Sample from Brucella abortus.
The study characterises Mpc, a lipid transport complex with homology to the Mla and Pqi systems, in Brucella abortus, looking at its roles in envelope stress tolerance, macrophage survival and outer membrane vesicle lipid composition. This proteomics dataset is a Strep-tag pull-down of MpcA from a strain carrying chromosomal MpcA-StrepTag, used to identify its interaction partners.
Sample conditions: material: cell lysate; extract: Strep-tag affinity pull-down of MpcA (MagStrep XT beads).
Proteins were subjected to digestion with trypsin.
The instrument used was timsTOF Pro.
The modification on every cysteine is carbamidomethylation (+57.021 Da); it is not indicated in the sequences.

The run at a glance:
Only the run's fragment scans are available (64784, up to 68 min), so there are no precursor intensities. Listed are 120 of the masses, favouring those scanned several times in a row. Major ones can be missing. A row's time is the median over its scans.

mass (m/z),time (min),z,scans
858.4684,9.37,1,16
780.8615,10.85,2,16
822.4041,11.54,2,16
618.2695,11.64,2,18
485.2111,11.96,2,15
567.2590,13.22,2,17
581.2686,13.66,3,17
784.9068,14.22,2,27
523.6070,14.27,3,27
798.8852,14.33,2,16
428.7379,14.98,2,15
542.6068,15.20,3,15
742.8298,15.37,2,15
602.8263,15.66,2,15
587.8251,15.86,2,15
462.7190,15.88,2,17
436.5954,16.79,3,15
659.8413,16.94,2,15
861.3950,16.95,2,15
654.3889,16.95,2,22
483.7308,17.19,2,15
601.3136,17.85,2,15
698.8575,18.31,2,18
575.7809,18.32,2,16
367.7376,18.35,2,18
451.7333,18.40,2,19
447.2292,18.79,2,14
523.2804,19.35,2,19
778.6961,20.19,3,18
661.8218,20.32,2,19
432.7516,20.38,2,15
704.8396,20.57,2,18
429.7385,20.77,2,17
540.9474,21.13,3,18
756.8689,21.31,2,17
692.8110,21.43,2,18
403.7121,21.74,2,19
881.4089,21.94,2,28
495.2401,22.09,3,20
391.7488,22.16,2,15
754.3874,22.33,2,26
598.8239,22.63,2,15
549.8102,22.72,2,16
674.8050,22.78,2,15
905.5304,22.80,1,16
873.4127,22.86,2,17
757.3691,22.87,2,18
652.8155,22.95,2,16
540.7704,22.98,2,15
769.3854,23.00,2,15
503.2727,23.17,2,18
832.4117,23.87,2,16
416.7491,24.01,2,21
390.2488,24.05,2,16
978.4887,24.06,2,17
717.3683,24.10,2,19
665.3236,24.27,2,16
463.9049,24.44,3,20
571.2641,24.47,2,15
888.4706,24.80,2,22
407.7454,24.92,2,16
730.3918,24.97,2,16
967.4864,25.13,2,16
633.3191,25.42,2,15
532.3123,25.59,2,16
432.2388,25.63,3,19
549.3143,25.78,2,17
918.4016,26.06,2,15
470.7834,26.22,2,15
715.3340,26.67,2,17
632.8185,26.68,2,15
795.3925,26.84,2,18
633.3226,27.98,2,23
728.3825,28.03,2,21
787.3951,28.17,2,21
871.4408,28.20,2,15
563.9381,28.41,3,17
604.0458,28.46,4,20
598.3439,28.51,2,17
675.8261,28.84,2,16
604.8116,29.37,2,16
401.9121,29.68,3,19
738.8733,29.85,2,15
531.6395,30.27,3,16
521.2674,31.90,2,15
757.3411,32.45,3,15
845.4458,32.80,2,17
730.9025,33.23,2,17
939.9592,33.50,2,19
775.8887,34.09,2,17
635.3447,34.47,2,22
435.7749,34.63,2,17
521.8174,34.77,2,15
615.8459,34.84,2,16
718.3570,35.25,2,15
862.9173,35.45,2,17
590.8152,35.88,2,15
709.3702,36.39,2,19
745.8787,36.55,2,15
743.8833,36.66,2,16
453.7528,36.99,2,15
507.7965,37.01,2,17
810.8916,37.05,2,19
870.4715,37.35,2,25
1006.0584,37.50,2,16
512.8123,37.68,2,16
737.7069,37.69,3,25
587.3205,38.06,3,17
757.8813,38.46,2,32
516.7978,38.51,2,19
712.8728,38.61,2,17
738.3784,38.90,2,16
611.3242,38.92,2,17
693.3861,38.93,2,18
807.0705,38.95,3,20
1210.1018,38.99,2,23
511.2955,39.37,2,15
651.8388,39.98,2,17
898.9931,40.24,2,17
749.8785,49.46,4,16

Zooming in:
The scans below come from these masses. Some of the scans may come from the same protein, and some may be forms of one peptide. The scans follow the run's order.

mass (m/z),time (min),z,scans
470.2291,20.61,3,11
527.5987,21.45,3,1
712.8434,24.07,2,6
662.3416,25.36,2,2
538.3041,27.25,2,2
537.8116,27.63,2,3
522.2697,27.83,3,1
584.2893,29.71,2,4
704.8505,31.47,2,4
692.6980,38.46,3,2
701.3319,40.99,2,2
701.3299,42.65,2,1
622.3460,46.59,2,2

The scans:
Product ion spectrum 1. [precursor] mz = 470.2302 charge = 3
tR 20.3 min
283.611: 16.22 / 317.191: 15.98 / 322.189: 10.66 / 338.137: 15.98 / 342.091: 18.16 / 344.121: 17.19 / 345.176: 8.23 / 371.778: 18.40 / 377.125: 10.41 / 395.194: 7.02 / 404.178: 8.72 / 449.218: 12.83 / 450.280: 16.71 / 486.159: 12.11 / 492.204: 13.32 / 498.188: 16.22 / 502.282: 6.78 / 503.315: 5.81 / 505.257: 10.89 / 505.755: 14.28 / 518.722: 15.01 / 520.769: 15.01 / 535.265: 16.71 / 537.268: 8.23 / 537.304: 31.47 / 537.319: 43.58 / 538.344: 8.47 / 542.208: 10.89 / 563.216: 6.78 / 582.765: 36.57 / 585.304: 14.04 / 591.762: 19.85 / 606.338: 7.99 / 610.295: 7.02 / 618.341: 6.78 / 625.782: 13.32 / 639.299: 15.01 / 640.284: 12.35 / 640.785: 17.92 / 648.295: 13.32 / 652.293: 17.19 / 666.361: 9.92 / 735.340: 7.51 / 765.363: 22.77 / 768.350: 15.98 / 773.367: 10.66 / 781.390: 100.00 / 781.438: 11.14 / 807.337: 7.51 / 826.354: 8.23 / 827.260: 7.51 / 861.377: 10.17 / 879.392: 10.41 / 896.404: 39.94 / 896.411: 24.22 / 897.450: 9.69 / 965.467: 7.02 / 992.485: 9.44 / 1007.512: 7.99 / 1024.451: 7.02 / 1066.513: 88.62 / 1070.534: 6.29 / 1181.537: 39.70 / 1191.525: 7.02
Candidates:
1. IDYLPSSMGAQAR 75%
Peak assignments:
283.611: 16.22 (?) / 317.191: 15.98 (?) / 322.189: 10.66 (?) / 338.137: 15.98 (?) / 342.091: 18.16 (?) / 344.121: 17.19 (?) / 345.176: 8.23 (?) / 371.778: 18.40 (?) / 377.125: 10.41 (?) / 395.194: 7.02 (y8-H2O++) / 404.178: 8.72 (?) / 449.218: 12.83 (?) / 450.280: 16.71 (?) / 486.159: 12.11 (?) / 492.204: 13.32 (?) / 498.188: 16.22 (?) / 502.282: 6.78 (y5+) / 503.315: 5.81 (?) / 505.257: 10.89 (b4+) / 505.755: 14.28 (?) / 518.722: 15.01 (?) / 520.769: 15.01 (?) / 535.265: 16.71 (?) / 537.268: 8.23 (?) / 537.304: 31.47 (?) / 537.319: 43.58 (?) / 538.344: 8.47 (?) / 542.208: 10.89 (?) / 563.216: 6.78 (?) / 582.765: 36.57 (?) / 585.304: 14.04 (?) / 591.762: 19.85 (?) / 606.338: 7.99 (?) / 610.295: 7.02 (?) / 618.341: 6.78 (?) / 625.782: 13.32 (?) / 639.299: 15.01 (y12-H2O++) / 640.284: 12.35 (?) / 640.785: 17.92 (?) / 648.295: 13.32 (y12++) / 652.293: 17.19 (?) / 666.361: 9.92 (?) / 735.340: 7.51 (?) / 765.363: 22.77 (?) / 768.350: 15.98 (?) / 773.367: 10.66 (?) / 781.390: 100.00 (?) / 781.438: 11.14 (?) / 807.337: 7.51 (?) / 826.354: 8.23 (?) / 827.260: 7.51 (?) / 861.377: 10.17 (?) / 879.392: 10.41 (?) / 896.404: 39.94 (?) / 896.411: 24.22 (?) / 897.450: 9.69 (?) / 965.467: 7.02 (?) / 992.485: 9.44 (?) / 1007.512: 7.99 (?) / 1024.451: 7.02 (?) / 1066.513: 88.62 (?) / 1070.534: 6.29 (?) / 1181.537: 39.70 (?) / 1191.525: 7.02 (?)

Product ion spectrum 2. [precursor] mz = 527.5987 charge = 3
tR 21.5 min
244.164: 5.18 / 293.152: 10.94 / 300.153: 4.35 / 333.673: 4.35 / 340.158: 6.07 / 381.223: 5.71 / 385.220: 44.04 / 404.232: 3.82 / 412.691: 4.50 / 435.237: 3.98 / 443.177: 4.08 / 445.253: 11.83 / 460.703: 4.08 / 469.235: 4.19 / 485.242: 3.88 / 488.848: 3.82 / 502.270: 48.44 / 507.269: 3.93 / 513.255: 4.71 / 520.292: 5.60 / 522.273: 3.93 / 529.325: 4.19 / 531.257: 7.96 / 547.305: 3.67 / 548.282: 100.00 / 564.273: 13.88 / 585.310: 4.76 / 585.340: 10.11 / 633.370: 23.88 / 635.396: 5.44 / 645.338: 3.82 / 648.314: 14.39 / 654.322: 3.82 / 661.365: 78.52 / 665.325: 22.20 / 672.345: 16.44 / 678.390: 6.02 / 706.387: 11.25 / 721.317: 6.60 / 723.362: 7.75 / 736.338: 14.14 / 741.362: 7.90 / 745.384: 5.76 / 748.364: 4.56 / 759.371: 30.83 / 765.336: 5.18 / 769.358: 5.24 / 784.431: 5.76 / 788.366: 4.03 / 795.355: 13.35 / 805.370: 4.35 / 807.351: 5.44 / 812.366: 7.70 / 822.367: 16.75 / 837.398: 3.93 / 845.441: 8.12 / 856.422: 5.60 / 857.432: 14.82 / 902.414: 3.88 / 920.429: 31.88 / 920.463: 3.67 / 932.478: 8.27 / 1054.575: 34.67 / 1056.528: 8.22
Candidates:
1. RIDYLPSSM[+15.9949]GAQAR 99%
Peak assignments:
244.164: 5.18 (?) / 293.152: 10.94 (?) / 300.153: 4.35 (?) / 333.673: 4.35 (?) / 340.158: 6.07 (?) / 381.223: 5.71 (?) / 385.220: 44.04 (b3+) / 404.232: 3.82 (?) / 412.691: 4.50 (?) / 435.237: 3.98 (?) / 443.177: 4.08 (?) / 445.253: 11.83 (y4+) / 460.703: 4.08 (?) / 469.235: 4.19 (?) / 485.242: 3.88 (y5-NH3+) / 488.848: 3.82 (?) / 502.270: 48.44 (y5+) / 507.269: 3.93 (?) / 513.255: 4.71 (?) / 520.292: 5.60 (?) / 522.273: 3.93 (?) / 529.325: 4.19 (?) / 531.257: 7.96 (b4-NH3+) / 547.305: 3.67 (?) / 548.282: 100.00 (b4+) / 564.273: 13.88 (?) / 585.310: 4.76 (y6-CH4SO+) / 585.340: 10.11 (?) / 633.370: 23.88 (a5+) / 635.396: 5.44 (?) / 645.338: 3.82 (?) / 648.314: 14.39 (?) / 654.322: 3.82 (?) / 661.365: 78.52 (b5+) / 665.325: 22.20 (?) / 672.345: 16.44 (?) / 678.390: 6.02 (?) / 706.387: 11.25 (?) / 721.317: 6.60 (?) / 723.362: 7.75 (?) / 736.338: 14.14 (y7+) / 741.362: 7.90 (?) / 745.384: 5.76 (?) / 748.364: 4.56 (?) / 759.371: 30.83 (y8-CH4SO+) / 765.336: 5.18 (?) / 769.358: 5.24 (?) / 784.431: 5.76 (?) / 788.366: 4.03 (?) / 795.355: 13.35 (?) / 805.370: 4.35 (y8-H2O+) / 807.351: 5.44 (?) / 812.366: 7.70 (?) / 822.367: 16.75 (?) / 837.398: 3.93 (?) / 845.441: 8.12 (b7+) / 856.422: 5.60 (y9-CH4SO+) / 857.432: 14.82 (?) / 902.414: 3.88 (y9-H2O+) / 920.429: 31.88 (y9+) / 920.463: 3.67 (?) / 932.478: 8.27 (b8+) / 1054.575: 34.67 (?) / 1056.528: 8.22 (?)

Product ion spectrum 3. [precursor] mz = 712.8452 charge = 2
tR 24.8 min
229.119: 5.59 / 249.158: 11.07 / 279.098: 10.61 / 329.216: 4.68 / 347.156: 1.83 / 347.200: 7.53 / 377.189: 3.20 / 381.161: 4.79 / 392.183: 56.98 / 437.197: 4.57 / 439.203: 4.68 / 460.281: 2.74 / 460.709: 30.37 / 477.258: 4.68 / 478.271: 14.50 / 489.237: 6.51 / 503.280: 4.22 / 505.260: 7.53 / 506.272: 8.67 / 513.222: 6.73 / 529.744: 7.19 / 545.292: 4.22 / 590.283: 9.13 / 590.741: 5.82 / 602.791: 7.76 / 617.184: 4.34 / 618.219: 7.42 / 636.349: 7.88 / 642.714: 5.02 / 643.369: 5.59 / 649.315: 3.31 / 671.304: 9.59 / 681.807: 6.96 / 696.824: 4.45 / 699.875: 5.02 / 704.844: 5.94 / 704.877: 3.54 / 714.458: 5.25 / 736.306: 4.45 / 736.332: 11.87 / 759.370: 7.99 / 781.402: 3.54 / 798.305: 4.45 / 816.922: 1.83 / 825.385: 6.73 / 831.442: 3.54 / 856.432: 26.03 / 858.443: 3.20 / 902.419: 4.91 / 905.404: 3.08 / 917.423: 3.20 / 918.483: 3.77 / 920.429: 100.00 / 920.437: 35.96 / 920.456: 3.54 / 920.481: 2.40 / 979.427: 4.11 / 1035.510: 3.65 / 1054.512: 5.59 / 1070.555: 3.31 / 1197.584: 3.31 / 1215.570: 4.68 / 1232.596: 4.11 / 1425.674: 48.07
Compared with scan 2, this peptide measures about 156.10 Da lighter. Recurring here: scan 2's y7+ and y9+. Moved by the same mass: scan 2's b3+ to 229.12 (b2+ here), b4+ to 392.18 (b3+ here), b5+ to 505.26 (b4+ here).
Candidates:
1. IDYLPSSM[+15.9949]GAQAR 90%
Peak assignments:
229.119: 5.59 (b2+) / 249.158: 11.07 (?) / 279.098: 10.61 (?) / 329.216: 4.68 (?) / 347.156: 1.83 (?) / 347.200: 7.53 (?) / 377.189: 3.20 (?) / 381.161: 4.79 (?) / 392.183: 56.98 (b3+) / 437.197: 4.57 (?) / 439.203: 4.68 (?) / 460.281: 2.74 (?) / 460.709: 30.37 (y9++) / 477.258: 4.68 (?) / 478.271: 14.50 (?) / 489.237: 6.51 (internal-DYLP) / 503.280: 4.22 (?) / 505.260: 7.53 (b4+) / 506.272: 8.67 (?) / 513.222: 6.73 (?) / 529.744: 7.19 (?) / 545.292: 4.22 (?) / 590.283: 9.13 (y11-NH3++) / 590.741: 5.82 (?) / 602.791: 7.76 (?) / 617.184: 4.34 (?) / 618.219: 7.42 (?) / 636.349: 7.88 (?) / 642.714: 5.02 (?) / 643.369: 5.59 (?) / 649.315: 3.31 (y6+) / 671.304: 9.59 (?) / 681.807: 6.96 (?) / 696.824: 4.45 (?) / 699.875: 5.02 (?) / 704.844: 5.94 (?) / 704.877: 3.54 (?) / 714.458: 5.25 (?) / 736.306: 4.45 (?) / 736.332: 11.87 (y7+) / 759.370: 7.99 (?) / 781.402: 3.54 (?) / 798.305: 4.45 (?) / 816.922: 1.83 (?) / 825.385: 6.73 (?) / 831.442: 3.54 (?) / 856.432: 26.03 (y9-CH4SO+) / 858.443: 3.20 (?) / 902.419: 4.91 (y9-H2O+) / 905.404: 3.08 (b8-H2O+) / 917.423: 3.20 (?) / 918.483: 3.77 (?) / 920.429: 100.00 (y9+) / 920.437: 35.96 (?) / 920.456: 3.54 (?) / 920.481: 2.40 (?) / 979.427: 4.11 (?) / 1035.510: 3.65 (?) / 1054.512: 5.59 (?) / 1070.555: 3.31 (?) / 1197.584: 3.31 (?) / 1215.570: 4.68 (?) / 1232.596: 4.11 (?) / 1425.674: 48.07 (?)

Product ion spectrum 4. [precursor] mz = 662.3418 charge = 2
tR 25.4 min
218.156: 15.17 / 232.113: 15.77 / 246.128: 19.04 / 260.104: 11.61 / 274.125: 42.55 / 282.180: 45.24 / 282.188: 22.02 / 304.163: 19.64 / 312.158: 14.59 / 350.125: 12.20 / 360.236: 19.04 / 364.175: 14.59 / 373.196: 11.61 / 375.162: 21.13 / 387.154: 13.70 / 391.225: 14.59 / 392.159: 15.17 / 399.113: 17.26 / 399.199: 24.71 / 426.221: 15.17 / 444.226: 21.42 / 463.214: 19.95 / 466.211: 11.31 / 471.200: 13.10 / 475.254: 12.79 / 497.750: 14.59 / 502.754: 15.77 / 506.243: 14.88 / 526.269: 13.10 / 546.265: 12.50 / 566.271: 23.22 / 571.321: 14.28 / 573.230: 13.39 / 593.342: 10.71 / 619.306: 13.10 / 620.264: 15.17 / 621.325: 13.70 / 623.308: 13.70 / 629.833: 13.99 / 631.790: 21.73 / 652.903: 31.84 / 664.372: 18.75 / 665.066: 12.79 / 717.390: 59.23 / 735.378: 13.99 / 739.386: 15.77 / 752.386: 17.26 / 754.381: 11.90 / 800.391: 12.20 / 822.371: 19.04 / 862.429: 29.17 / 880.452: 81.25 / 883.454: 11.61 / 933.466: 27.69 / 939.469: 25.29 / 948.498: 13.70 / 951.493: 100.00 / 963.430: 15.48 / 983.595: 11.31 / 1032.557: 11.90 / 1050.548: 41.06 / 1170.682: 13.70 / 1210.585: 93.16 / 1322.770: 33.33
Candidates:
1. ICVAYELDGKR 99%
Peak assignments:
218.156: 15.17 (?) / 232.113: 15.77 (internal-CV-CO) / 246.128: 19.04 (a2+) / 260.104: 11.61 (internal-CV) / 274.125: 42.55 (b2+) / 282.180: 45.24 (?) / 282.188: 22.02 (?) / 304.163: 19.64 (?) / 312.158: 14.59 (?) / 350.125: 12.20 (?) / 360.236: 19.04 (y3+) / 364.175: 14.59 (?) / 373.196: 11.61 (b3+) / 375.162: 21.13 (?) / 387.154: 13.70 (?) / 391.225: 14.59 (?) / 392.159: 15.17 (?) / 399.113: 17.26 (?) / 399.199: 24.71 (?) / 426.221: 15.17 (b4-H2O+) / 444.226: 21.42 (b4+) / 463.214: 19.95 (?) / 466.211: 11.31 (?) / 471.200: 13.10 (?) / 475.254: 12.79 (y4+) / 497.750: 14.59 (?) / 502.754: 15.77 (?) / 506.243: 14.88 (?) / 526.269: 13.10 (?) / 546.265: 12.50 (?) / 566.271: 23.22 (b10-H2O++) / 571.321: 14.28 (y5-NH3+) / 573.230: 13.39 (?) / 593.342: 10.71 (?) / 619.306: 13.10 (?) / 620.264: 15.17 (?) / 621.325: 13.70 (?) / 623.308: 13.70 (?) / 629.833: 13.99 (?) / 631.790: 21.73 (?) / 652.903: 31.84 (?) / 664.372: 18.75 (?) / 665.066: 12.79 (?) / 717.390: 59.23 (y6+) / 735.378: 13.99 (?) / 739.386: 15.77 (?) / 752.386: 17.26 (?) / 754.381: 11.90 (?) / 800.391: 12.20 (?) / 822.371: 19.04 (?) / 862.429: 29.17 (y7-H2O+) / 880.452: 81.25 (y7+) / 883.454: 11.61 (?) / 933.466: 27.69 (y8-H2O+) / 939.469: 25.29 (?) / 948.498: 13.70 (?) / 951.493: 100.00 (y8+) / 963.430: 15.48 (?) / 983.595: 11.31 (?) / 1032.557: 11.90 (y9-H2O+) / 1050.548: 41.06 (y9+) / 1170.682: 13.70 (?) / 1210.585: 93.16 (y10+) / 1322.770: 33.33 (?)

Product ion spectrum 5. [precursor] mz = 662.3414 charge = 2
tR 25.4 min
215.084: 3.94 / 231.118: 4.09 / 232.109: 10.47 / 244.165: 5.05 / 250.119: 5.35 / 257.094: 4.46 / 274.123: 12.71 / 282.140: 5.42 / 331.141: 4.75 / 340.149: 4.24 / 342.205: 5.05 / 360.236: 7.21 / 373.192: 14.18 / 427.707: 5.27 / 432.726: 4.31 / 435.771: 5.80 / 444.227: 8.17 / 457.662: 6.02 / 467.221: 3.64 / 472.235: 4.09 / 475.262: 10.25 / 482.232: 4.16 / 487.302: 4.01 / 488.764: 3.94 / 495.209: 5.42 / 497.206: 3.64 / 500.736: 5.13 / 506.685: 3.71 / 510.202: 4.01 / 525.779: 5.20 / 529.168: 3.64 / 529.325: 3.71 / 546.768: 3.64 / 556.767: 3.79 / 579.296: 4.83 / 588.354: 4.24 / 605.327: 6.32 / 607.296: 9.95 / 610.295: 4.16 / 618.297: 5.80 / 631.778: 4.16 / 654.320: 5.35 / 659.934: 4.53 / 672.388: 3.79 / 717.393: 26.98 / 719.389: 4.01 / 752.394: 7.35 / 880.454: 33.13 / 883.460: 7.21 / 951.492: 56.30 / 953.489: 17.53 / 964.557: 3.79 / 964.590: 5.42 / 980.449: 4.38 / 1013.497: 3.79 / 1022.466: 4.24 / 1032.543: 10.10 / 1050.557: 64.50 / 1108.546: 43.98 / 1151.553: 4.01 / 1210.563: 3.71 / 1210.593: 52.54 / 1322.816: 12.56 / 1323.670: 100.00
The same precursor as scan 4 and at about the same time. Shared peaks include scan 4's b4+, y3+, y4+, y6+, y7+, y8+, y9+ and y10+.
Candidates:
1. ICVAYELDGKR 99%
Peak assignments:
215.084: 3.94 (?) / 231.118: 4.09 (?) / 232.109: 10.47 (?) / 244.165: 5.05 (?) / 250.119: 5.35 (?) / 257.094: 4.46 (?) / 274.123: 12.71 (b2+) / 282.140: 5.42 (?) / 331.141: 4.75 (?) / 340.149: 4.24 (?) / 342.205: 5.05 (?) / 360.236: 7.21 (y3+) / 373.192: 14.18 (b3+) / 427.707: 5.27 (?) / 432.726: 4.31 (?) / 435.771: 5.80 (?) / 444.227: 8.17 (b4+) / 457.662: 6.02 (?) / 467.221: 3.64 (?) / 472.235: 4.09 (?) / 475.262: 10.25 (y4+) / 482.232: 4.16 (?) / 487.302: 4.01 (?) / 488.764: 3.94 (?) / 495.209: 5.42 (?) / 497.206: 3.64 (?) / 500.736: 5.13 (?) / 506.685: 3.71 (?) / 510.202: 4.01 (?) / 525.779: 5.20 (y9++) / 529.168: 3.64 (?) / 529.325: 3.71 (?) / 546.768: 3.64 (?) / 556.767: 3.79 (?) / 579.296: 4.83 (a5+) / 588.354: 4.24 (y5+) / 605.327: 6.32 (?) / 607.296: 9.95 (b5+) / 610.295: 4.16 (?) / 618.297: 5.80 (?) / 631.778: 4.16 (?) / 654.320: 5.35 (?) / 659.934: 4.53 (?) / 672.388: 3.79 (?) / 717.393: 26.98 (y6+) / 719.389: 4.01 (?) / 752.394: 7.35 (?) / 880.454: 33.13 (y7+) / 883.460: 7.21 (?) / 951.492: 56.30 (y8+) / 953.489: 17.53 (?) / 964.557: 3.79 (?) / 964.590: 5.42 (?) / 980.449: 4.38 (?) / 1013.497: 3.79 (?) / 1022.466: 4.24 (?) / 1032.543: 10.10 (y9-H2O+) / 1050.557: 64.50 (y9+) / 1108.546: 43.98 (?) / 1151.553: 4.01 (?) / 1210.563: 3.71 (?) / 1210.593: 52.54 (y10+) / 1322.816: 12.56 (?) / 1323.670: 100.00 (p+)

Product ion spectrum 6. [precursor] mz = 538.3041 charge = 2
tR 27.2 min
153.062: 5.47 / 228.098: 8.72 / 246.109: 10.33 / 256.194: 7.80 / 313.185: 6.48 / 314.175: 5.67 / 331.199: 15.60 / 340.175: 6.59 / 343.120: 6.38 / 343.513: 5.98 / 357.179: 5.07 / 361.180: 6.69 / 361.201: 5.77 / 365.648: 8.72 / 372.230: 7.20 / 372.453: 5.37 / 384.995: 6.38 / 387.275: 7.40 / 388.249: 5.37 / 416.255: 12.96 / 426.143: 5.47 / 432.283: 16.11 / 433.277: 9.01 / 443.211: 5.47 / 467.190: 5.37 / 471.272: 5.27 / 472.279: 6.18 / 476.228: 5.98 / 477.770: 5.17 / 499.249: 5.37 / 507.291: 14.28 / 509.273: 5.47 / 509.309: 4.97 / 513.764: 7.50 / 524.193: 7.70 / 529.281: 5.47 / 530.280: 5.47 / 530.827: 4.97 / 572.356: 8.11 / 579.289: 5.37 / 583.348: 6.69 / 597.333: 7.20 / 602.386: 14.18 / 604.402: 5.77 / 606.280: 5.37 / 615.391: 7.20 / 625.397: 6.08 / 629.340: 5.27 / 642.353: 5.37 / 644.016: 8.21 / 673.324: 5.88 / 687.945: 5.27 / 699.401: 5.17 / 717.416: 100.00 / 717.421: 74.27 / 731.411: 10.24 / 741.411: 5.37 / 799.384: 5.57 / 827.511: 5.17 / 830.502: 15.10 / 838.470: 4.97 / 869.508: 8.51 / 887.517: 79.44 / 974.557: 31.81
Candidates:
1. TSGIN[+0.9840]GIALTK 99%
Peak assignments:
153.062: 5.47 (?) / 228.098: 8.72 (b3-H2O+) / 246.109: 10.33 (b3+) / 256.194: 7.80 (?) / 313.185: 6.48 (?) / 314.175: 5.67 (?) / 331.199: 15.60 (?) / 340.175: 6.59 (?) / 343.120: 6.38 (?) / 343.513: 5.98 (?) / 357.179: 5.07 (internal-N[+0.9840]GIA) / 361.180: 6.69 (?) / 361.201: 5.77 (?) / 365.648: 8.72 (?) / 372.230: 7.20 (?) / 372.453: 5.37 (?) / 384.995: 6.38 (?) / 387.275: 7.40 (?) / 388.249: 5.37 (?) / 416.255: 12.96 (?) / 426.143: 5.47 (?) / 432.283: 16.11 (y4+) / 433.277: 9.01 (?) / 443.211: 5.47 (?) / 467.190: 5.37 (?) / 471.272: 5.27 (?) / 472.279: 6.18 (?) / 476.228: 5.98 (?) / 477.770: 5.17 (?) / 499.249: 5.37 (?) / 507.291: 14.28 (?) / 509.273: 5.47 (?) / 509.309: 4.97 (?) / 513.764: 7.50 (?) / 524.193: 7.70 (?) / 529.281: 5.47 (?) / 530.280: 5.47 (?) / 530.827: 4.97 (?) / 572.356: 8.11 (?) / 579.289: 5.37 (?) / 583.348: 6.69 (?) / 597.333: 7.20 (?) / 602.386: 14.18 (y6+) / 604.402: 5.77 (?) / 606.280: 5.37 (?) / 615.391: 7.20 (?) / 625.397: 6.08 (?) / 629.340: 5.27 (?) / 642.353: 5.37 (?) / 644.016: 8.21 (?) / 673.324: 5.88 (?) / 687.945: 5.27 (?) / 699.401: 5.17 (y7-H2O+) / 717.416: 100.00 (y7+) / 717.421: 74.27 (?) / 731.411: 10.24 (?) / 741.411: 5.37 (?) / 799.384: 5.57 (?) / 827.511: 5.17 (?) / 830.502: 15.10 (y8+) / 838.470: 4.97 (?) / 869.508: 8.51 (y9-H2O+) / 887.517: 79.44 (y9+) / 974.557: 31.81 (y10+)

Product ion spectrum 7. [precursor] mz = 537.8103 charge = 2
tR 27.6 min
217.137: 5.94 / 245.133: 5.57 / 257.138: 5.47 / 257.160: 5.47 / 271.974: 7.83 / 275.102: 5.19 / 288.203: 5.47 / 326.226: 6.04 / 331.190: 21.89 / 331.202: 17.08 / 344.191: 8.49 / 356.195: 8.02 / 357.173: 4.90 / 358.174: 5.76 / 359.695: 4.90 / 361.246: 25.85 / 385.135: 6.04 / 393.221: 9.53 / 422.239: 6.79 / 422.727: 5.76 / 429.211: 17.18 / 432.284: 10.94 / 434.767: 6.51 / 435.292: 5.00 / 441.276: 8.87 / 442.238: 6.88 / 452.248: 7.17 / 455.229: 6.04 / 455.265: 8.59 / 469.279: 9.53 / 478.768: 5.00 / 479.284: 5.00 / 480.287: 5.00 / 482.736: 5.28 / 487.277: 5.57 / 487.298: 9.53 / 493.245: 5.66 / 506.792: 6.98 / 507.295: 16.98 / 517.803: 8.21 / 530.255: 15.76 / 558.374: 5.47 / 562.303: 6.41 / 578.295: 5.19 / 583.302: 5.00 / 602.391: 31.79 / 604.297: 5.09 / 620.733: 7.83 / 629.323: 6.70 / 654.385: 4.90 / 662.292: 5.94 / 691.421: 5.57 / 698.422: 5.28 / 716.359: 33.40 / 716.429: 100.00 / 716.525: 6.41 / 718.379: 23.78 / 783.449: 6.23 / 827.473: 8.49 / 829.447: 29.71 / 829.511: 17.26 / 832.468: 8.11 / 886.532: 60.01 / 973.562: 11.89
Compared with scan 6, the neutral mass is about 0.99 Da lighter. Recurring here: that scan's y4+ and y6+. Shifted by that mass: scan 6's y7+ to 716.43, y8+ to 829.51, y9+ to 886.53, y10+ to 973.56.
Candidates:
1. TSGINGIALTK 99%
Peak assignments:
217.137: 5.94 (?) / 245.133: 5.57 (?) / 257.138: 5.47 (?) / 257.160: 5.47 (?) / 271.974: 7.83 (?) / 275.102: 5.19 (?) / 288.203: 5.47 (?) / 326.226: 6.04 (?) / 331.190: 21.89 (?) / 331.202: 17.08 (?) / 344.191: 8.49 (?) / 356.195: 8.02 (internal-NGIA) / 357.173: 4.90 (?) / 358.174: 5.76 (?) / 359.695: 4.90 (?) / 361.246: 25.85 (y3+) / 385.135: 6.04 (?) / 393.221: 9.53 (?) / 422.239: 6.79 (?) / 422.727: 5.76 (?) / 429.211: 17.18 (?) / 432.284: 10.94 (y4+) / 434.767: 6.51 (y9-H2O++) / 435.292: 5.00 (?) / 441.276: 8.87 (?) / 442.238: 6.88 (?) / 452.248: 7.17 (?) / 455.229: 6.04 (b5-H2O+) / 455.265: 8.59 (?) / 469.279: 9.53 (?) / 478.768: 5.00 (y10-NH3++) / 479.284: 5.00 (?) / 480.287: 5.00 (?) / 482.736: 5.28 (?) / 487.277: 5.57 (?) / 487.298: 9.53 (?) / 493.245: 5.66 (?) / 506.792: 6.98 (?) / 507.295: 16.98 (?) / 517.803: 8.21 (?) / 530.255: 15.76 (b6+) / 558.374: 5.47 (?) / 562.303: 6.41 (?) / 578.295: 5.19 (?) / 583.302: 5.00 (?) / 602.391: 31.79 (y6+) / 604.297: 5.09 (?) / 620.733: 7.83 (?) / 629.323: 6.70 (?) / 654.385: 4.90 (?) / 662.292: 5.94 (?) / 691.421: 5.57 (?) / 698.422: 5.28 (y7-H2O+) / 716.359: 33.40 (?) / 716.429: 100.00 (y7+) / 716.525: 6.41 (?) / 718.379: 23.78 (?) / 783.449: 6.23 (?) / 827.473: 8.49 (b9+) / 829.447: 29.71 (?) / 829.511: 17.26 (y8+) / 832.468: 8.11 (?) / 886.532: 60.01 (y9+) / 973.562: 11.89 (y10+)

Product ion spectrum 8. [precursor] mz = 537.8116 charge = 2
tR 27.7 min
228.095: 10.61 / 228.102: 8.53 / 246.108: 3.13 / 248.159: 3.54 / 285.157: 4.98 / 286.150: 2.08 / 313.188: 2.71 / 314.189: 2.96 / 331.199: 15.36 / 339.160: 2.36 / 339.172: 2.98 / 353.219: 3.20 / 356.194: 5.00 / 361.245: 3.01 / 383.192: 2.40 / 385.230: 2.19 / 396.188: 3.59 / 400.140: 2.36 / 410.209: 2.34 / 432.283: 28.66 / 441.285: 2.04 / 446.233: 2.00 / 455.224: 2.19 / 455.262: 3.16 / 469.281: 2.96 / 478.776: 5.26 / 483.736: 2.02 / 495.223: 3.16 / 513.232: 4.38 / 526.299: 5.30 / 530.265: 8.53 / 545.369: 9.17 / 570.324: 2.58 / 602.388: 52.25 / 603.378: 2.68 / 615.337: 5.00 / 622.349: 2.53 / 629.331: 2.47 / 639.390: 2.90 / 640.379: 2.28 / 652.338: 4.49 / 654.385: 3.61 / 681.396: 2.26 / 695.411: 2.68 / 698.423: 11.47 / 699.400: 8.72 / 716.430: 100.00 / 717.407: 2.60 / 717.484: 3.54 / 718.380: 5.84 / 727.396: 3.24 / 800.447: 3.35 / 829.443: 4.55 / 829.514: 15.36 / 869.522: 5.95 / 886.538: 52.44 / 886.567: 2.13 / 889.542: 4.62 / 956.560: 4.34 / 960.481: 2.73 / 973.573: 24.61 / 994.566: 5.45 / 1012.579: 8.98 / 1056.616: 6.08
The same precursor as scan 7 and at about the same time. Recurring here: scan 7's b6+, y3+, y4+, y6+, y7+, y8+, y9+ and y10+.
Candidates:
1. TSGINGIALTK 99%
Peak assignments:
228.095: 10.61 (b3-H2O+) / 228.102: 8.53 (?) / 246.108: 3.13 (b3+) / 248.159: 3.54 (y2+) / 285.157: 4.98 (internal-GIN) / 286.150: 2.08 (?) / 313.188: 2.71 (?) / 314.189: 2.96 (?) / 331.199: 15.36 (?) / 339.160: 2.36 (?) / 339.172: 2.98 (?) / 353.219: 3.20 (?) / 356.194: 5.00 (internal-NGIA) / 361.245: 3.01 (y3+) / 383.192: 2.40 (?) / 385.230: 2.19 (?) / 396.188: 3.59 (?) / 400.140: 2.36 (?) / 410.209: 2.34 (?) / 432.283: 28.66 (y4+) / 441.285: 2.04 (?) / 446.233: 2.00 (?) / 455.224: 2.19 (b5-H2O+) / 455.262: 3.16 (?) / 469.281: 2.96 (?) / 478.776: 5.26 (y10-NH3++) / 483.736: 2.02 (?) / 495.223: 3.16 (?) / 513.232: 4.38 (b6-NH3+) / 526.299: 5.30 (?) / 530.265: 8.53 (b6+) / 545.369: 9.17 (y5+) / 570.324: 2.58 (?) / 602.388: 52.25 (y6+) / 603.378: 2.68 (?) / 615.337: 5.00 (?) / 622.349: 2.53 (?) / 629.331: 2.47 (?) / 639.390: 2.90 (?) / 640.379: 2.28 (?) / 652.338: 4.49 (?) / 654.385: 3.61 (?) / 681.396: 2.26 (?) / 695.411: 2.68 (?) / 698.423: 11.47 (y7-H2O+) / 699.400: 8.72 (y7-NH3+) / 716.430: 100.00 (y7+) / 717.407: 2.60 (?) / 717.484: 3.54 (?) / 718.380: 5.84 (?) / 727.396: 3.24 (?) / 800.447: 3.35 (?) / 829.443: 4.55 (?) / 829.514: 15.36 (y8+) / 869.522: 5.95 (y9-NH3+) / 886.538: 52.44 (y9+) / 886.567: 2.13 (?) / 889.542: 4.62 (?) / 956.560: 4.34 (?) / 960.481: 2.73 (?) / 973.573: 24.61 (y10+) / 994.566: 5.45 (?) / 1012.579: 8.98 (?) / 1056.616: 6.08 (?)

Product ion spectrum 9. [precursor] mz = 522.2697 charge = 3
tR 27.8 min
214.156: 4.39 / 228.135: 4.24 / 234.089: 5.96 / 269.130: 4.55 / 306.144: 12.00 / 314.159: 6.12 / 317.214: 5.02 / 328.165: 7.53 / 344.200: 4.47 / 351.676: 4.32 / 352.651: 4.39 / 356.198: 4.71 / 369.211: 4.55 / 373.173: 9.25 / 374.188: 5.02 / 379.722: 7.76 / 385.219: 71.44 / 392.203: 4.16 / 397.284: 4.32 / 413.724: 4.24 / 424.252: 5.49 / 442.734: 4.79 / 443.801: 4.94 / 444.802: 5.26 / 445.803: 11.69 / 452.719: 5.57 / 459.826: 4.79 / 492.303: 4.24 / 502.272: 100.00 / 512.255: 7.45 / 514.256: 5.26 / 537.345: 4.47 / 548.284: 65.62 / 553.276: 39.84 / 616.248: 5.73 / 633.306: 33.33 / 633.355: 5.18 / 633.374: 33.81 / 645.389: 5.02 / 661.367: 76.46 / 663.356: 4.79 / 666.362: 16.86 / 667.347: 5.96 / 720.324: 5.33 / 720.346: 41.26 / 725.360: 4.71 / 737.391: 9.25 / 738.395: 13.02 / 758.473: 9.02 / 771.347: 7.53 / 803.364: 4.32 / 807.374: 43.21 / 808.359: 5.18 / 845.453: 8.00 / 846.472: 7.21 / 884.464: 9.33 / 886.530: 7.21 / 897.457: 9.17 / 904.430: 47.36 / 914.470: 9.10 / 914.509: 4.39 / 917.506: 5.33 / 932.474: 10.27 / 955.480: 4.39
Compared with scan 2, this peptide measures about 15.99 Da lighter. The peaks in common include that scan's b3+, b4+, b5+, b7+, b8+ and y5+. Shifted by that mass: scan 2's y7+ to 720.35, y9+ to 904.43.
Candidates:
1. RIDYLPSSMGAQAR 99%
Peak assignments:
214.156: 4.39 (?) / 228.135: 4.24 (?) / 234.089: 5.96 (?) / 269.130: 4.55 (?) / 306.144: 12.00 (?) / 314.159: 6.12 (?) / 317.214: 5.02 (?) / 328.165: 7.53 (?) / 344.200: 4.47 (?) / 351.676: 4.32 (y7-H2O++) / 352.651: 4.39 (?) / 356.198: 4.71 (?) / 369.211: 4.55 (?) / 373.173: 9.25 (?) / 374.188: 5.02 (?) / 379.722: 7.76 (?) / 385.219: 71.44 (b3+) / 392.203: 4.16 (?) / 397.284: 4.32 (?) / 413.724: 4.24 (?) / 424.252: 5.49 (?) / 442.734: 4.79 (?) / 443.801: 4.94 (?) / 444.802: 5.26 (?) / 445.803: 11.69 (?) / 452.719: 5.57 (y9++) / 459.826: 4.79 (?) / 492.303: 4.24 (?) / 502.272: 100.00 (y5+) / 512.255: 7.45 (?) / 514.256: 5.26 (?) / 537.345: 4.47 (?) / 548.284: 65.62 (b4+) / 553.276: 39.84 (?) / 616.248: 5.73 (?) / 633.306: 33.33 (y6+) / 633.355: 5.18 (?) / 633.374: 33.81 (a5+) / 645.389: 5.02 (?) / 661.367: 76.46 (b5+) / 663.356: 4.79 (?) / 666.362: 16.86 (?) / 667.347: 5.96 (?) / 720.324: 5.33 (?) / 720.346: 41.26 (y7+) / 725.360: 4.71 (?) / 737.391: 9.25 (?) / 738.395: 13.02 (?) / 758.473: 9.02 (?) / 771.347: 7.53 (?) / 803.364: 4.32 (?) / 807.374: 43.21 (y8+) / 808.359: 5.18 (?) / 845.453: 8.00 (b7+) / 846.472: 7.21 (?) / 884.464: 9.33 (?) / 886.530: 7.21 (?) / 897.457: 9.17 (?) / 904.430: 47.36 (y9+) / 914.470: 9.10 (b8-H2O+) / 914.509: 4.39 (?) / 917.506: 5.33 (?) / 932.474: 10.27 (b8+) / 955.480: 4.39 (?)
Further peaks fit a co-eluting peptide: ASFALYNTR/2 at m/z 521.77, with b3+ 306.14, y4+ 553.28, y6+ 737.39, y7+ 884.46

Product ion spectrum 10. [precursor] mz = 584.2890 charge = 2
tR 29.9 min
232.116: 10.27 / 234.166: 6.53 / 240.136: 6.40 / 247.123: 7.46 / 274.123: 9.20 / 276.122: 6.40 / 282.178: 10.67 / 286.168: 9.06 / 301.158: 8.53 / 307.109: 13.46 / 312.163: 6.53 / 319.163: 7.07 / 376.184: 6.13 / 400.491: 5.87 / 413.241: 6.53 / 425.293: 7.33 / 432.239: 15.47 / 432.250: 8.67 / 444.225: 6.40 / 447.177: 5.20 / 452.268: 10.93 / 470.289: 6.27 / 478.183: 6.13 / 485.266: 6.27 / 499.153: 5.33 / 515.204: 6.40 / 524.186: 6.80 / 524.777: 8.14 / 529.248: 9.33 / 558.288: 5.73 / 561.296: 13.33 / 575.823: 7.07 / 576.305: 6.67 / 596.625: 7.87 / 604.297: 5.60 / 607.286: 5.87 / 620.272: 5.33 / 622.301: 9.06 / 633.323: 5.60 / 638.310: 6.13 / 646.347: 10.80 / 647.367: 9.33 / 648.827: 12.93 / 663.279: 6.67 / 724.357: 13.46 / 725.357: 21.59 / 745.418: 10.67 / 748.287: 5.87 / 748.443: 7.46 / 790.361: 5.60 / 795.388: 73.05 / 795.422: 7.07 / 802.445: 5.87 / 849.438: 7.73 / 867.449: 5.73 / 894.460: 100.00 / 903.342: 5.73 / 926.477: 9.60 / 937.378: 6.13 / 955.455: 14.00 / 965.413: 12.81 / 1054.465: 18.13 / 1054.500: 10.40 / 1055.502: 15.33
Relative to scan 5, this peptide measures about 156.10 Da lighter. Shared peaks include scan 5's b2+, b4+ and b5+. Shifted by that mass: scan 5's y4+ to 319.16 (y3+ here), y5+ to 432.25 (y4+ here), y6+ to 561.30 (y5+ here), y7+ to 724.36 (y6+ here), y8+ to 795.39 (y7+ here).
Candidates:
1. ICVAYELDGK 99%
Peak assignments:
232.116: 10.27 (?) / 234.166: 6.53 (?) / 240.136: 6.40 (?) / 247.123: 7.46 (?) / 274.123: 9.20 (b2+) / 276.122: 6.40 (?) / 282.178: 10.67 (?) / 286.168: 9.06 (?) / 301.158: 8.53 (?) / 307.109: 13.46 (?) / 312.163: 6.53 (?) / 319.163: 7.07 (y3+) / 376.184: 6.13 (?) / 400.491: 5.87 (?) / 413.241: 6.53 (?) / 425.293: 7.33 (?) / 432.239: 15.47 (?) / 432.250: 8.67 (y4+) / 444.225: 6.40 (b4+) / 447.177: 5.20 (?) / 452.268: 10.93 (?) / 470.289: 6.27 (?) / 478.183: 6.13 (?) / 485.266: 6.27 (?) / 499.153: 5.33 (?) / 515.204: 6.40 (?) / 524.186: 6.80 (?) / 524.777: 8.14 (?) / 529.248: 9.33 (?) / 558.288: 5.73 (?) / 561.296: 13.33 (y5+) / 575.823: 7.07 (?) / 576.305: 6.67 (?) / 596.625: 7.87 (?) / 604.297: 5.60 (?) / 607.286: 5.87 (b5+) / 620.272: 5.33 (?) / 622.301: 9.06 (?) / 633.323: 5.60 (?) / 638.310: 6.13 (?) / 646.347: 10.80 (?) / 647.367: 9.33 (?) / 648.827: 12.93 (?) / 663.279: 6.67 (?) / 724.357: 13.46 (y6+) / 725.357: 21.59 (?) / 745.418: 10.67 (?) / 748.287: 5.87 (?) / 748.443: 7.46 (?) / 790.361: 5.60 (?) / 795.388: 73.05 (y7+) / 795.422: 7.07 (?) / 802.445: 5.87 (?) / 849.438: 7.73 (?) / 867.449: 5.73 (?) / 894.460: 100.00 (y8+) / 903.342: 5.73 (?) / 926.477: 9.60 (?) / 937.378: 6.13 (?) / 955.455: 14.00 (?) / 965.413: 12.81 (?) / 1054.465: 18.13 (?) / 1054.500: 10.40 (y9+) / 1055.502: 15.33 (?)

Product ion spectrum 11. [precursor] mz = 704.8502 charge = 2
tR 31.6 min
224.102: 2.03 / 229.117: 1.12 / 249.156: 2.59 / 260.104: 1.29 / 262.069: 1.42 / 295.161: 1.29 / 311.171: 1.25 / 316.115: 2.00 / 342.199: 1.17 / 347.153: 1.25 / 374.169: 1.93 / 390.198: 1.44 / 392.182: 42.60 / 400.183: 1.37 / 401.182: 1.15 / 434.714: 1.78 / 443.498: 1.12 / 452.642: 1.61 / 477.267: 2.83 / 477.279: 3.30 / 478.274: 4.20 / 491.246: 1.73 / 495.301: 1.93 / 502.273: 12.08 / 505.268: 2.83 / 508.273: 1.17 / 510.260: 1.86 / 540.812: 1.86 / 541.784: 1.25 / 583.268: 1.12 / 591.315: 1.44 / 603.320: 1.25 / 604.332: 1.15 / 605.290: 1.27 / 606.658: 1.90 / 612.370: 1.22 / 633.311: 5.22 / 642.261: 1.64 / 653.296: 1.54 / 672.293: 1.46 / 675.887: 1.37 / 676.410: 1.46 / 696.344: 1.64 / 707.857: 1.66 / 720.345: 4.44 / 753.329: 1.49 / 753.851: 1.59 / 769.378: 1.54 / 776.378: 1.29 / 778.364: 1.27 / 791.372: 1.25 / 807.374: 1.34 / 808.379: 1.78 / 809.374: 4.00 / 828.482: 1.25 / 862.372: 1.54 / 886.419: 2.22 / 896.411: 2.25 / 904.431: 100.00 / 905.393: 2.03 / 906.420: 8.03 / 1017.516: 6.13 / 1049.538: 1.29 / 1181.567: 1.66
Relative to scan 3, the neutral mass is about 15.99 Da lighter. The peaks in common include scan 3's b2+, b3+ and b4+. Shifted by that mass: that scan's y6+ to 633.31, y7+ to 720.35, y9+ to 904.43.
Candidates:
1. IDYLPSSMGAQAR 99%
Peak assignments:
224.102: 2.03 (?) / 229.117: 1.12 (b2+) / 249.156: 2.59 (?) / 260.104: 1.29 (internal-MGA) / 262.069: 1.42 (?) / 295.161: 1.29 (?) / 311.171: 1.25 (?) / 316.115: 2.00 (?) / 342.199: 1.17 (?) / 347.153: 1.25 (?) / 374.169: 1.93 (b3-H2O+) / 390.198: 1.44 (?) / 392.182: 42.60 (b3+) / 400.183: 1.37 (?) / 401.182: 1.15 (?) / 434.714: 1.78 (?) / 443.498: 1.12 (?) / 452.642: 1.61 (?) / 477.267: 2.83 (a4+) / 477.279: 3.30 (?) / 478.274: 4.20 (?) / 491.246: 1.73 (?) / 495.301: 1.93 (?) / 502.273: 12.08 (y5+) / 505.268: 2.83 (b4+) / 508.273: 1.17 (?) / 510.260: 1.86 (?) / 540.812: 1.86 (?) / 541.784: 1.25 (?) / 583.268: 1.12 (?) / 591.315: 1.44 (?) / 603.320: 1.25 (?) / 604.332: 1.15 (?) / 605.290: 1.27 (?) / 606.658: 1.90 (?) / 612.370: 1.22 (?) / 633.311: 5.22 (y6+) / 642.261: 1.64 (?) / 653.296: 1.54 (?) / 672.293: 1.46 (?) / 675.887: 1.37 (?) / 676.410: 1.46 (?) / 696.344: 1.64 (p-NH3++) / 707.857: 1.66 (?) / 720.345: 4.44 (y7+) / 753.329: 1.49 (?) / 753.851: 1.59 (?) / 769.378: 1.54 (?) / 776.378: 1.29 (b7+) / 778.364: 1.27 (?) / 791.372: 1.25 (?) / 807.374: 1.34 (y8+) / 808.379: 1.78 (?) / 809.374: 4.00 (?) / 828.482: 1.25 (?) / 862.372: 1.54 (?) / 886.419: 2.22 (y9-H2O+) / 896.411: 2.25 (?) / 904.431: 100.00 (y9+) / 905.393: 2.03 (?) / 906.420: 8.03 (?) / 1017.516: 6.13 (y10+) / 1049.538: 1.29 (?) / 1181.567: 1.66 (?)

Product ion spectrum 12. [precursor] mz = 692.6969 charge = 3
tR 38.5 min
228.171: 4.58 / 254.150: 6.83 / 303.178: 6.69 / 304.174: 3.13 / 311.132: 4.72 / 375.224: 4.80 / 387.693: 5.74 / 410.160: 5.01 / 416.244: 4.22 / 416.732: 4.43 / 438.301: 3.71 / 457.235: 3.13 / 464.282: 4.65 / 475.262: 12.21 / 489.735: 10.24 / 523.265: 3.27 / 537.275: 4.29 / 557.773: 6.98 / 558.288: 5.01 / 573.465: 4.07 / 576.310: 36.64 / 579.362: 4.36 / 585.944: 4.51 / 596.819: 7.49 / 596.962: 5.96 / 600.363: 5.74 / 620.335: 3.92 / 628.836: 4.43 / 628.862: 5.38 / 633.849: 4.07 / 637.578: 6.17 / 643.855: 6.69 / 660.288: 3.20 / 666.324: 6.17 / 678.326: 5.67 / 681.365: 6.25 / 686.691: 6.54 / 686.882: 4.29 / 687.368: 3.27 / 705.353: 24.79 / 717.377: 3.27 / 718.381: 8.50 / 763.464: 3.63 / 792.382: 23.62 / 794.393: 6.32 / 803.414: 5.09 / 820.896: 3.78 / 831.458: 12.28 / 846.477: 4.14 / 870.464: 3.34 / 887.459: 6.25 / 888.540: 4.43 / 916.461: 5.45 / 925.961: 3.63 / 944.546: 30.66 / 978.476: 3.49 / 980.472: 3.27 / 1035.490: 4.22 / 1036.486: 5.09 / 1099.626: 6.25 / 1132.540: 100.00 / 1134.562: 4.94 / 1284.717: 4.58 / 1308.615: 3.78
Candidates:
1. VKPIYETLPGWSETTAGAR 99%
Peak assignments:
228.171: 4.58 (b2+) / 254.150: 6.83 (?) / 303.178: 6.69 (y3+) / 304.174: 3.13 (?) / 311.132: 4.72 (?) / 375.224: 4.80 (?) / 387.693: 5.74 (y8-H2O++) / 410.160: 5.01 (?) / 416.244: 4.22 (?) / 416.732: 4.43 (?) / 438.301: 3.71 (?) / 457.235: 3.13 (?) / 464.282: 4.65 (?) / 475.262: 12.21 (y5+) / 489.735: 10.24 (y9++) / 523.265: 3.27 (?) / 537.275: 4.29 (?) / 557.773: 6.98 (y11-H2O++) / 558.288: 5.01 (?) / 573.465: 4.07 (?) / 576.310: 36.64 (y6+) / 579.362: 4.36 (?) / 585.944: 4.51 (?) / 596.819: 7.49 (?) / 596.962: 5.96 (?) / 600.363: 5.74 (?) / 620.335: 3.92 (?) / 628.836: 4.43 (?) / 628.862: 5.38 (?) / 633.849: 4.07 (b11-H2O++) / 637.578: 6.17 (?) / 643.855: 6.69 (?) / 660.288: 3.20 (?) / 666.324: 6.17 (?) / 678.326: 5.67 (?) / 681.365: 6.25 (?) / 686.691: 6.54 (p-H2O+++) / 686.882: 4.29 (?) / 687.368: 3.27 (?) / 705.353: 24.79 (y7+) / 717.377: 3.27 (?) / 718.381: 8.50 (?) / 763.464: 3.63 (?) / 792.382: 23.62 (y8+) / 794.393: 6.32 (?) / 803.414: 5.09 (?) / 820.896: 3.78 (?) / 831.458: 12.28 (b7+) / 846.477: 4.14 (?) / 870.464: 3.34 (?) / 887.459: 6.25 (b16++) / 888.540: 4.43 (?) / 916.461: 5.45 (?) / 925.961: 3.63 (?) / 944.546: 30.66 (b8+) / 978.476: 3.49 (y9+) / 980.472: 3.27 (?) / 1035.490: 4.22 (y10+) / 1036.486: 5.09 (y10+ iso1) / 1099.626: 6.25 (?) / 1132.540: 100.00 (y11+) / 1134.562: 4.94 (?) / 1284.717: 4.58 (?) / 1308.615: 3.78 (?)

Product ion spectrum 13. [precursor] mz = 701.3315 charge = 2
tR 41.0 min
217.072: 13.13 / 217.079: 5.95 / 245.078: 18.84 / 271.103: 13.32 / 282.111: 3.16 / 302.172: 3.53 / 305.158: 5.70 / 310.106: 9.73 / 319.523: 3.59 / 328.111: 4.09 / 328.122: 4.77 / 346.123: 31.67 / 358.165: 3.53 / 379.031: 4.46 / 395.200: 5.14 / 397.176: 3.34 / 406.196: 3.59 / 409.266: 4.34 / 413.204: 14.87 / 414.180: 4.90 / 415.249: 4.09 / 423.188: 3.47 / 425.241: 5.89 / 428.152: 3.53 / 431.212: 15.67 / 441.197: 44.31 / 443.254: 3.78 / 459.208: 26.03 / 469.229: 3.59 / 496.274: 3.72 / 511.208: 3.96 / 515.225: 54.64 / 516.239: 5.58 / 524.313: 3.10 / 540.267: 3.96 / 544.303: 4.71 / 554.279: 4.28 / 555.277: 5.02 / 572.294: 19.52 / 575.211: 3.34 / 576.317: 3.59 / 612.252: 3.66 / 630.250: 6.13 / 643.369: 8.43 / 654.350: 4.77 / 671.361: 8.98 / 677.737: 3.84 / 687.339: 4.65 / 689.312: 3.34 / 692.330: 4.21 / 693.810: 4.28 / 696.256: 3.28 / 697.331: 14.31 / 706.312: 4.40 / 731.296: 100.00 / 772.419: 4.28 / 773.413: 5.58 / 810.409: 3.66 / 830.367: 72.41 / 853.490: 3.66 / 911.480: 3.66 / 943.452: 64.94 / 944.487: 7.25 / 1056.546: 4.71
Candidates:
1. EDTILVTDPFHD 99%
Peak assignments:
217.072: 13.13 (?) / 217.079: 5.95 (a2+) / 245.078: 18.84 (b2+) / 271.103: 13.32 (y2+) / 282.111: 3.16 (?) / 302.172: 3.53 (?) / 305.158: 5.70 (?) / 310.106: 9.73 (?) / 319.523: 3.59 (?) / 328.111: 4.09 (b3-H2O+) / 328.122: 4.77 (?) / 346.123: 31.67 (b3+) / 358.165: 3.53 (?) / 379.031: 4.46 (?) / 395.200: 5.14 (?) / 397.176: 3.34 (?) / 406.196: 3.59 (?) / 409.266: 4.34 (?) / 413.204: 14.87 (internal-VTDP) / 414.180: 4.90 (?) / 415.249: 4.09 (?) / 423.188: 3.47 (?) / 425.241: 5.89 (?) / 428.152: 3.53 (?) / 431.212: 15.67 (a4+) / 441.197: 44.31 (b4-H2O+) / 443.254: 3.78 (?) / 459.208: 26.03 (b4+) / 469.229: 3.59 (?) / 496.274: 3.72 (?) / 511.208: 3.96 (?) / 515.225: 54.64 (y4+) / 516.239: 5.58 (?) / 524.313: 3.10 (?) / 540.267: 3.96 (?) / 544.303: 4.71 (?) / 554.279: 4.28 (b5-H2O+) / 555.277: 5.02 (?) / 572.294: 19.52 (b5+) / 575.211: 3.34 (?) / 576.317: 3.59 (?) / 612.252: 3.66 (y5-H2O+) / 630.250: 6.13 (y5+) / 643.369: 8.43 (a6+) / 654.350: 4.77 (?) / 671.361: 8.98 (b6+) / 677.737: 3.84 (?) / 687.339: 4.65 (?) / 689.312: 3.34 (?) / 692.330: 4.21 (p-H2O++) / 693.810: 4.28 (?) / 696.256: 3.28 (?) / 697.331: 14.31 (?) / 706.312: 4.40 (?) / 731.296: 100.00 (y6+) / 772.419: 4.28 (b7+) / 773.413: 5.58 (?) / 810.409: 3.66 (?) / 830.367: 72.41 (y7+) / 853.490: 3.66 (?) / 911.480: 3.66 (?) / 943.452: 64.94 (y8+) / 944.487: 7.25 (?) / 1056.546: 4.71 (y9+)

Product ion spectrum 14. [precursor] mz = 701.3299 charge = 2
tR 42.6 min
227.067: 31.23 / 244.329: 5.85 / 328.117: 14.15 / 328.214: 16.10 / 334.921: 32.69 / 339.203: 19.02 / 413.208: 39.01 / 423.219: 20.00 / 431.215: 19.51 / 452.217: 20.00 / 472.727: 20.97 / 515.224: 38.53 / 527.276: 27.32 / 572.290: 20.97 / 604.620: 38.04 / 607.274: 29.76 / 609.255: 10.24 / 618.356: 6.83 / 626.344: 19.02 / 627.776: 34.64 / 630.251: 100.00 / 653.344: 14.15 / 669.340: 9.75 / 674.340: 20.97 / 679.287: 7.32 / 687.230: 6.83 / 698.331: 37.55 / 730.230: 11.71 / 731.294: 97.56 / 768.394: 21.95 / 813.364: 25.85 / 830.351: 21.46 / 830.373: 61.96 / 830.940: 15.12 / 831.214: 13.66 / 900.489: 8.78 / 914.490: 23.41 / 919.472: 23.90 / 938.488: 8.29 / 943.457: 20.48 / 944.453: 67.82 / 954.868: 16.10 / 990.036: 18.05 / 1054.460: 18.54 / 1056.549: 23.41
The same precursor as scan 13, but 2 min later. Shared peaks include that scan's b5+, y4+, y5+, y6+, y7+, y8+ and y9+.
Candidates:
1. EDTILVTDPFHD 99%
Peak assignments:
227.067: 31.23 (b2-H2O+) / 244.329: 5.85 (?) / 328.117: 14.15 (b3-H2O+) / 328.214: 16.10 (?) / 334.921: 32.69 (?) / 339.203: 19.02 (?) / 413.208: 39.01 (?) / 423.219: 20.00 (?) / 431.215: 19.51 (?) / 452.217: 20.00 (?) / 472.727: 20.97 (?) / 515.224: 38.53 (y4+) / 527.276: 27.32 (?) / 572.290: 20.97 (b5+) / 604.620: 38.04 (?) / 607.274: 29.76 (?) / 609.255: 10.24 (?) / 618.356: 6.83 (?) / 626.344: 19.02 (?) / 627.776: 34.64 (?) / 630.251: 100.00 (y5+) / 653.344: 14.15 (b6-H2O+) / 669.340: 9.75 (?) / 674.340: 20.97 (?) / 679.287: 7.32 (?) / 687.230: 6.83 (?) / 698.331: 37.55 (?) / 730.230: 11.71 (?) / 731.294: 97.56 (y6+) / 768.394: 21.95 (?) / 813.364: 25.85 (?) / 830.351: 21.46 (?) / 830.373: 61.96 (y7+) / 830.940: 15.12 (?) / 831.214: 13.66 (?) / 900.489: 8.78 (?) / 914.490: 23.41 (?) / 919.472: 23.90 (?) / 938.488: 8.29 (?) / 943.457: 20.48 (y8+) / 944.453: 67.82 (?) / 954.868: 16.10 (?) / 990.036: 18.05 (?) / 1054.460: 18.54 (?) / 1056.549: 23.41 (y9+)

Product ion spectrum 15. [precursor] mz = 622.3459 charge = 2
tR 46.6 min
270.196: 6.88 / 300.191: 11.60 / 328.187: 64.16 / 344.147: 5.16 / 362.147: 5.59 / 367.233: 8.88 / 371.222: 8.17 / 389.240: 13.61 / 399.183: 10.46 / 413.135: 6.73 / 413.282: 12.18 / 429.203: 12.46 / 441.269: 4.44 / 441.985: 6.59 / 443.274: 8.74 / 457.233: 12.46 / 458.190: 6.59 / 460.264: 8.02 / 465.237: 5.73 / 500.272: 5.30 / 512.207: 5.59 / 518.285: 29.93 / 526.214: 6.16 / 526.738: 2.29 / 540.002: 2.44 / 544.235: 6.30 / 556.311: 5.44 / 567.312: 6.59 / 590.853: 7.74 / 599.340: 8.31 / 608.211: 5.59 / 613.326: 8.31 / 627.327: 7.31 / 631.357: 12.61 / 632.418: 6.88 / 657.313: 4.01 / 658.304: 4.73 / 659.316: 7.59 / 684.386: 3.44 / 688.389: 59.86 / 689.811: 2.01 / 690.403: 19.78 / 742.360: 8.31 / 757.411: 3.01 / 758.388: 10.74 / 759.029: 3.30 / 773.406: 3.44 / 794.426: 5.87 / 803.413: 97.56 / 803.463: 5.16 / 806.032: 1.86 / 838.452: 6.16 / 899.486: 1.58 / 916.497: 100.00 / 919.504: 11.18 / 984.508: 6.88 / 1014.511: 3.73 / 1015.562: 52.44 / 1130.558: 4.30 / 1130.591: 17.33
Candidates:
1. LDVLDGLEEIK 99%
Peak assignments:
270.196: 6.88 (?) / 300.191: 11.60 (a3+) / 328.187: 64.16 (b3+) / 344.147: 5.16 (?) / 362.147: 5.59 (?) / 367.233: 8.88 (?) / 371.222: 8.17 (y3-H2O+) / 389.240: 13.61 (y3+) / 399.183: 10.46 (?) / 413.135: 6.73 (?) / 413.282: 12.18 (?) / 429.203: 12.46 (?) / 441.269: 4.44 (b4+) / 441.985: 6.59 (?) / 443.274: 8.74 (?) / 457.233: 12.46 (?) / 458.190: 6.59 (?) / 460.264: 8.02 (?) / 465.237: 5.73 (?) / 500.272: 5.30 (y4-H2O+) / 512.207: 5.59 (?) / 518.285: 29.93 (y4+) / 526.214: 6.16 (?) / 526.738: 2.29 (?) / 540.002: 2.44 (?) / 544.235: 6.30 (?) / 556.311: 5.44 (?) / 567.312: 6.59 (?) / 590.853: 7.74 (?) / 599.340: 8.31 (?) / 608.211: 5.59 (?) / 613.326: 8.31 (b6+) / 627.327: 7.31 (?) / 631.357: 12.61 (y5+) / 632.418: 6.88 (?) / 657.313: 4.01 (?) / 658.304: 4.73 (?) / 659.316: 7.59 (?) / 684.386: 3.44 (?) / 688.389: 59.86 (y6+) / 689.811: 2.01 (?) / 690.403: 19.78 (?) / 742.360: 8.31 (?) / 757.411: 3.01 (?) / 758.388: 10.74 (?) / 759.029: 3.30 (?) / 773.406: 3.44 (?) / 794.426: 5.87 (?) / 803.413: 97.56 (y7+) / 803.463: 5.16 (?) / 806.032: 1.86 (?) / 838.452: 6.16 (?) / 899.486: 1.58 (y8-NH3+) / 916.497: 100.00 (y8+) / 919.504: 11.18 (?) / 984.508: 6.88 (?) / 1014.511: 3.73 (?) / 1015.562: 52.44 (y9+) / 1130.558: 4.30 (?) / 1130.591: 17.33 (y10+)

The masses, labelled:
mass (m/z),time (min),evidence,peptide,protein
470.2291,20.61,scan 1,IDYLPSSMGAQAR (uncertain),"purA, if the peptide is right"
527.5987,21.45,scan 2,RIDYLPSSM[+15.9949]GAQAR,purA
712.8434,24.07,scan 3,IDYLPSSM[+15.9949]GAQAR,purA
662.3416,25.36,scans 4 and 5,ICVAYELDGKR,purA
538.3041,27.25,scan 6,TSGIN[+0.9840]GIALTK,purA
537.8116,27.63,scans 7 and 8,TSGINGIALTK,purA
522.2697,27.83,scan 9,RIDYLPSSMGAQAR,purA
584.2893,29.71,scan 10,ICVAYELDGK,purA
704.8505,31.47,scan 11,IDYLPSSMGAQAR,purA
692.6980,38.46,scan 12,VKPIYETLPGWSETTAGAR,purA
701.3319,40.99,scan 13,EDTILVTDPFHD,purA
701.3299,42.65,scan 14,EDTILVTDPFHD,purA
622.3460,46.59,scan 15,LDVLDGLEEIK,purA

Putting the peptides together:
- Scans 2, 3, 4, 5, 6, 7, 8, 9, 10, 11, 12, 13, 14 and 15: 8 peptides of Adenylosuccinate synthetase (purA, P0C115). These scans cover residues 320-384 and 418-429 of its 429 residues. Scan 1 may belong here too.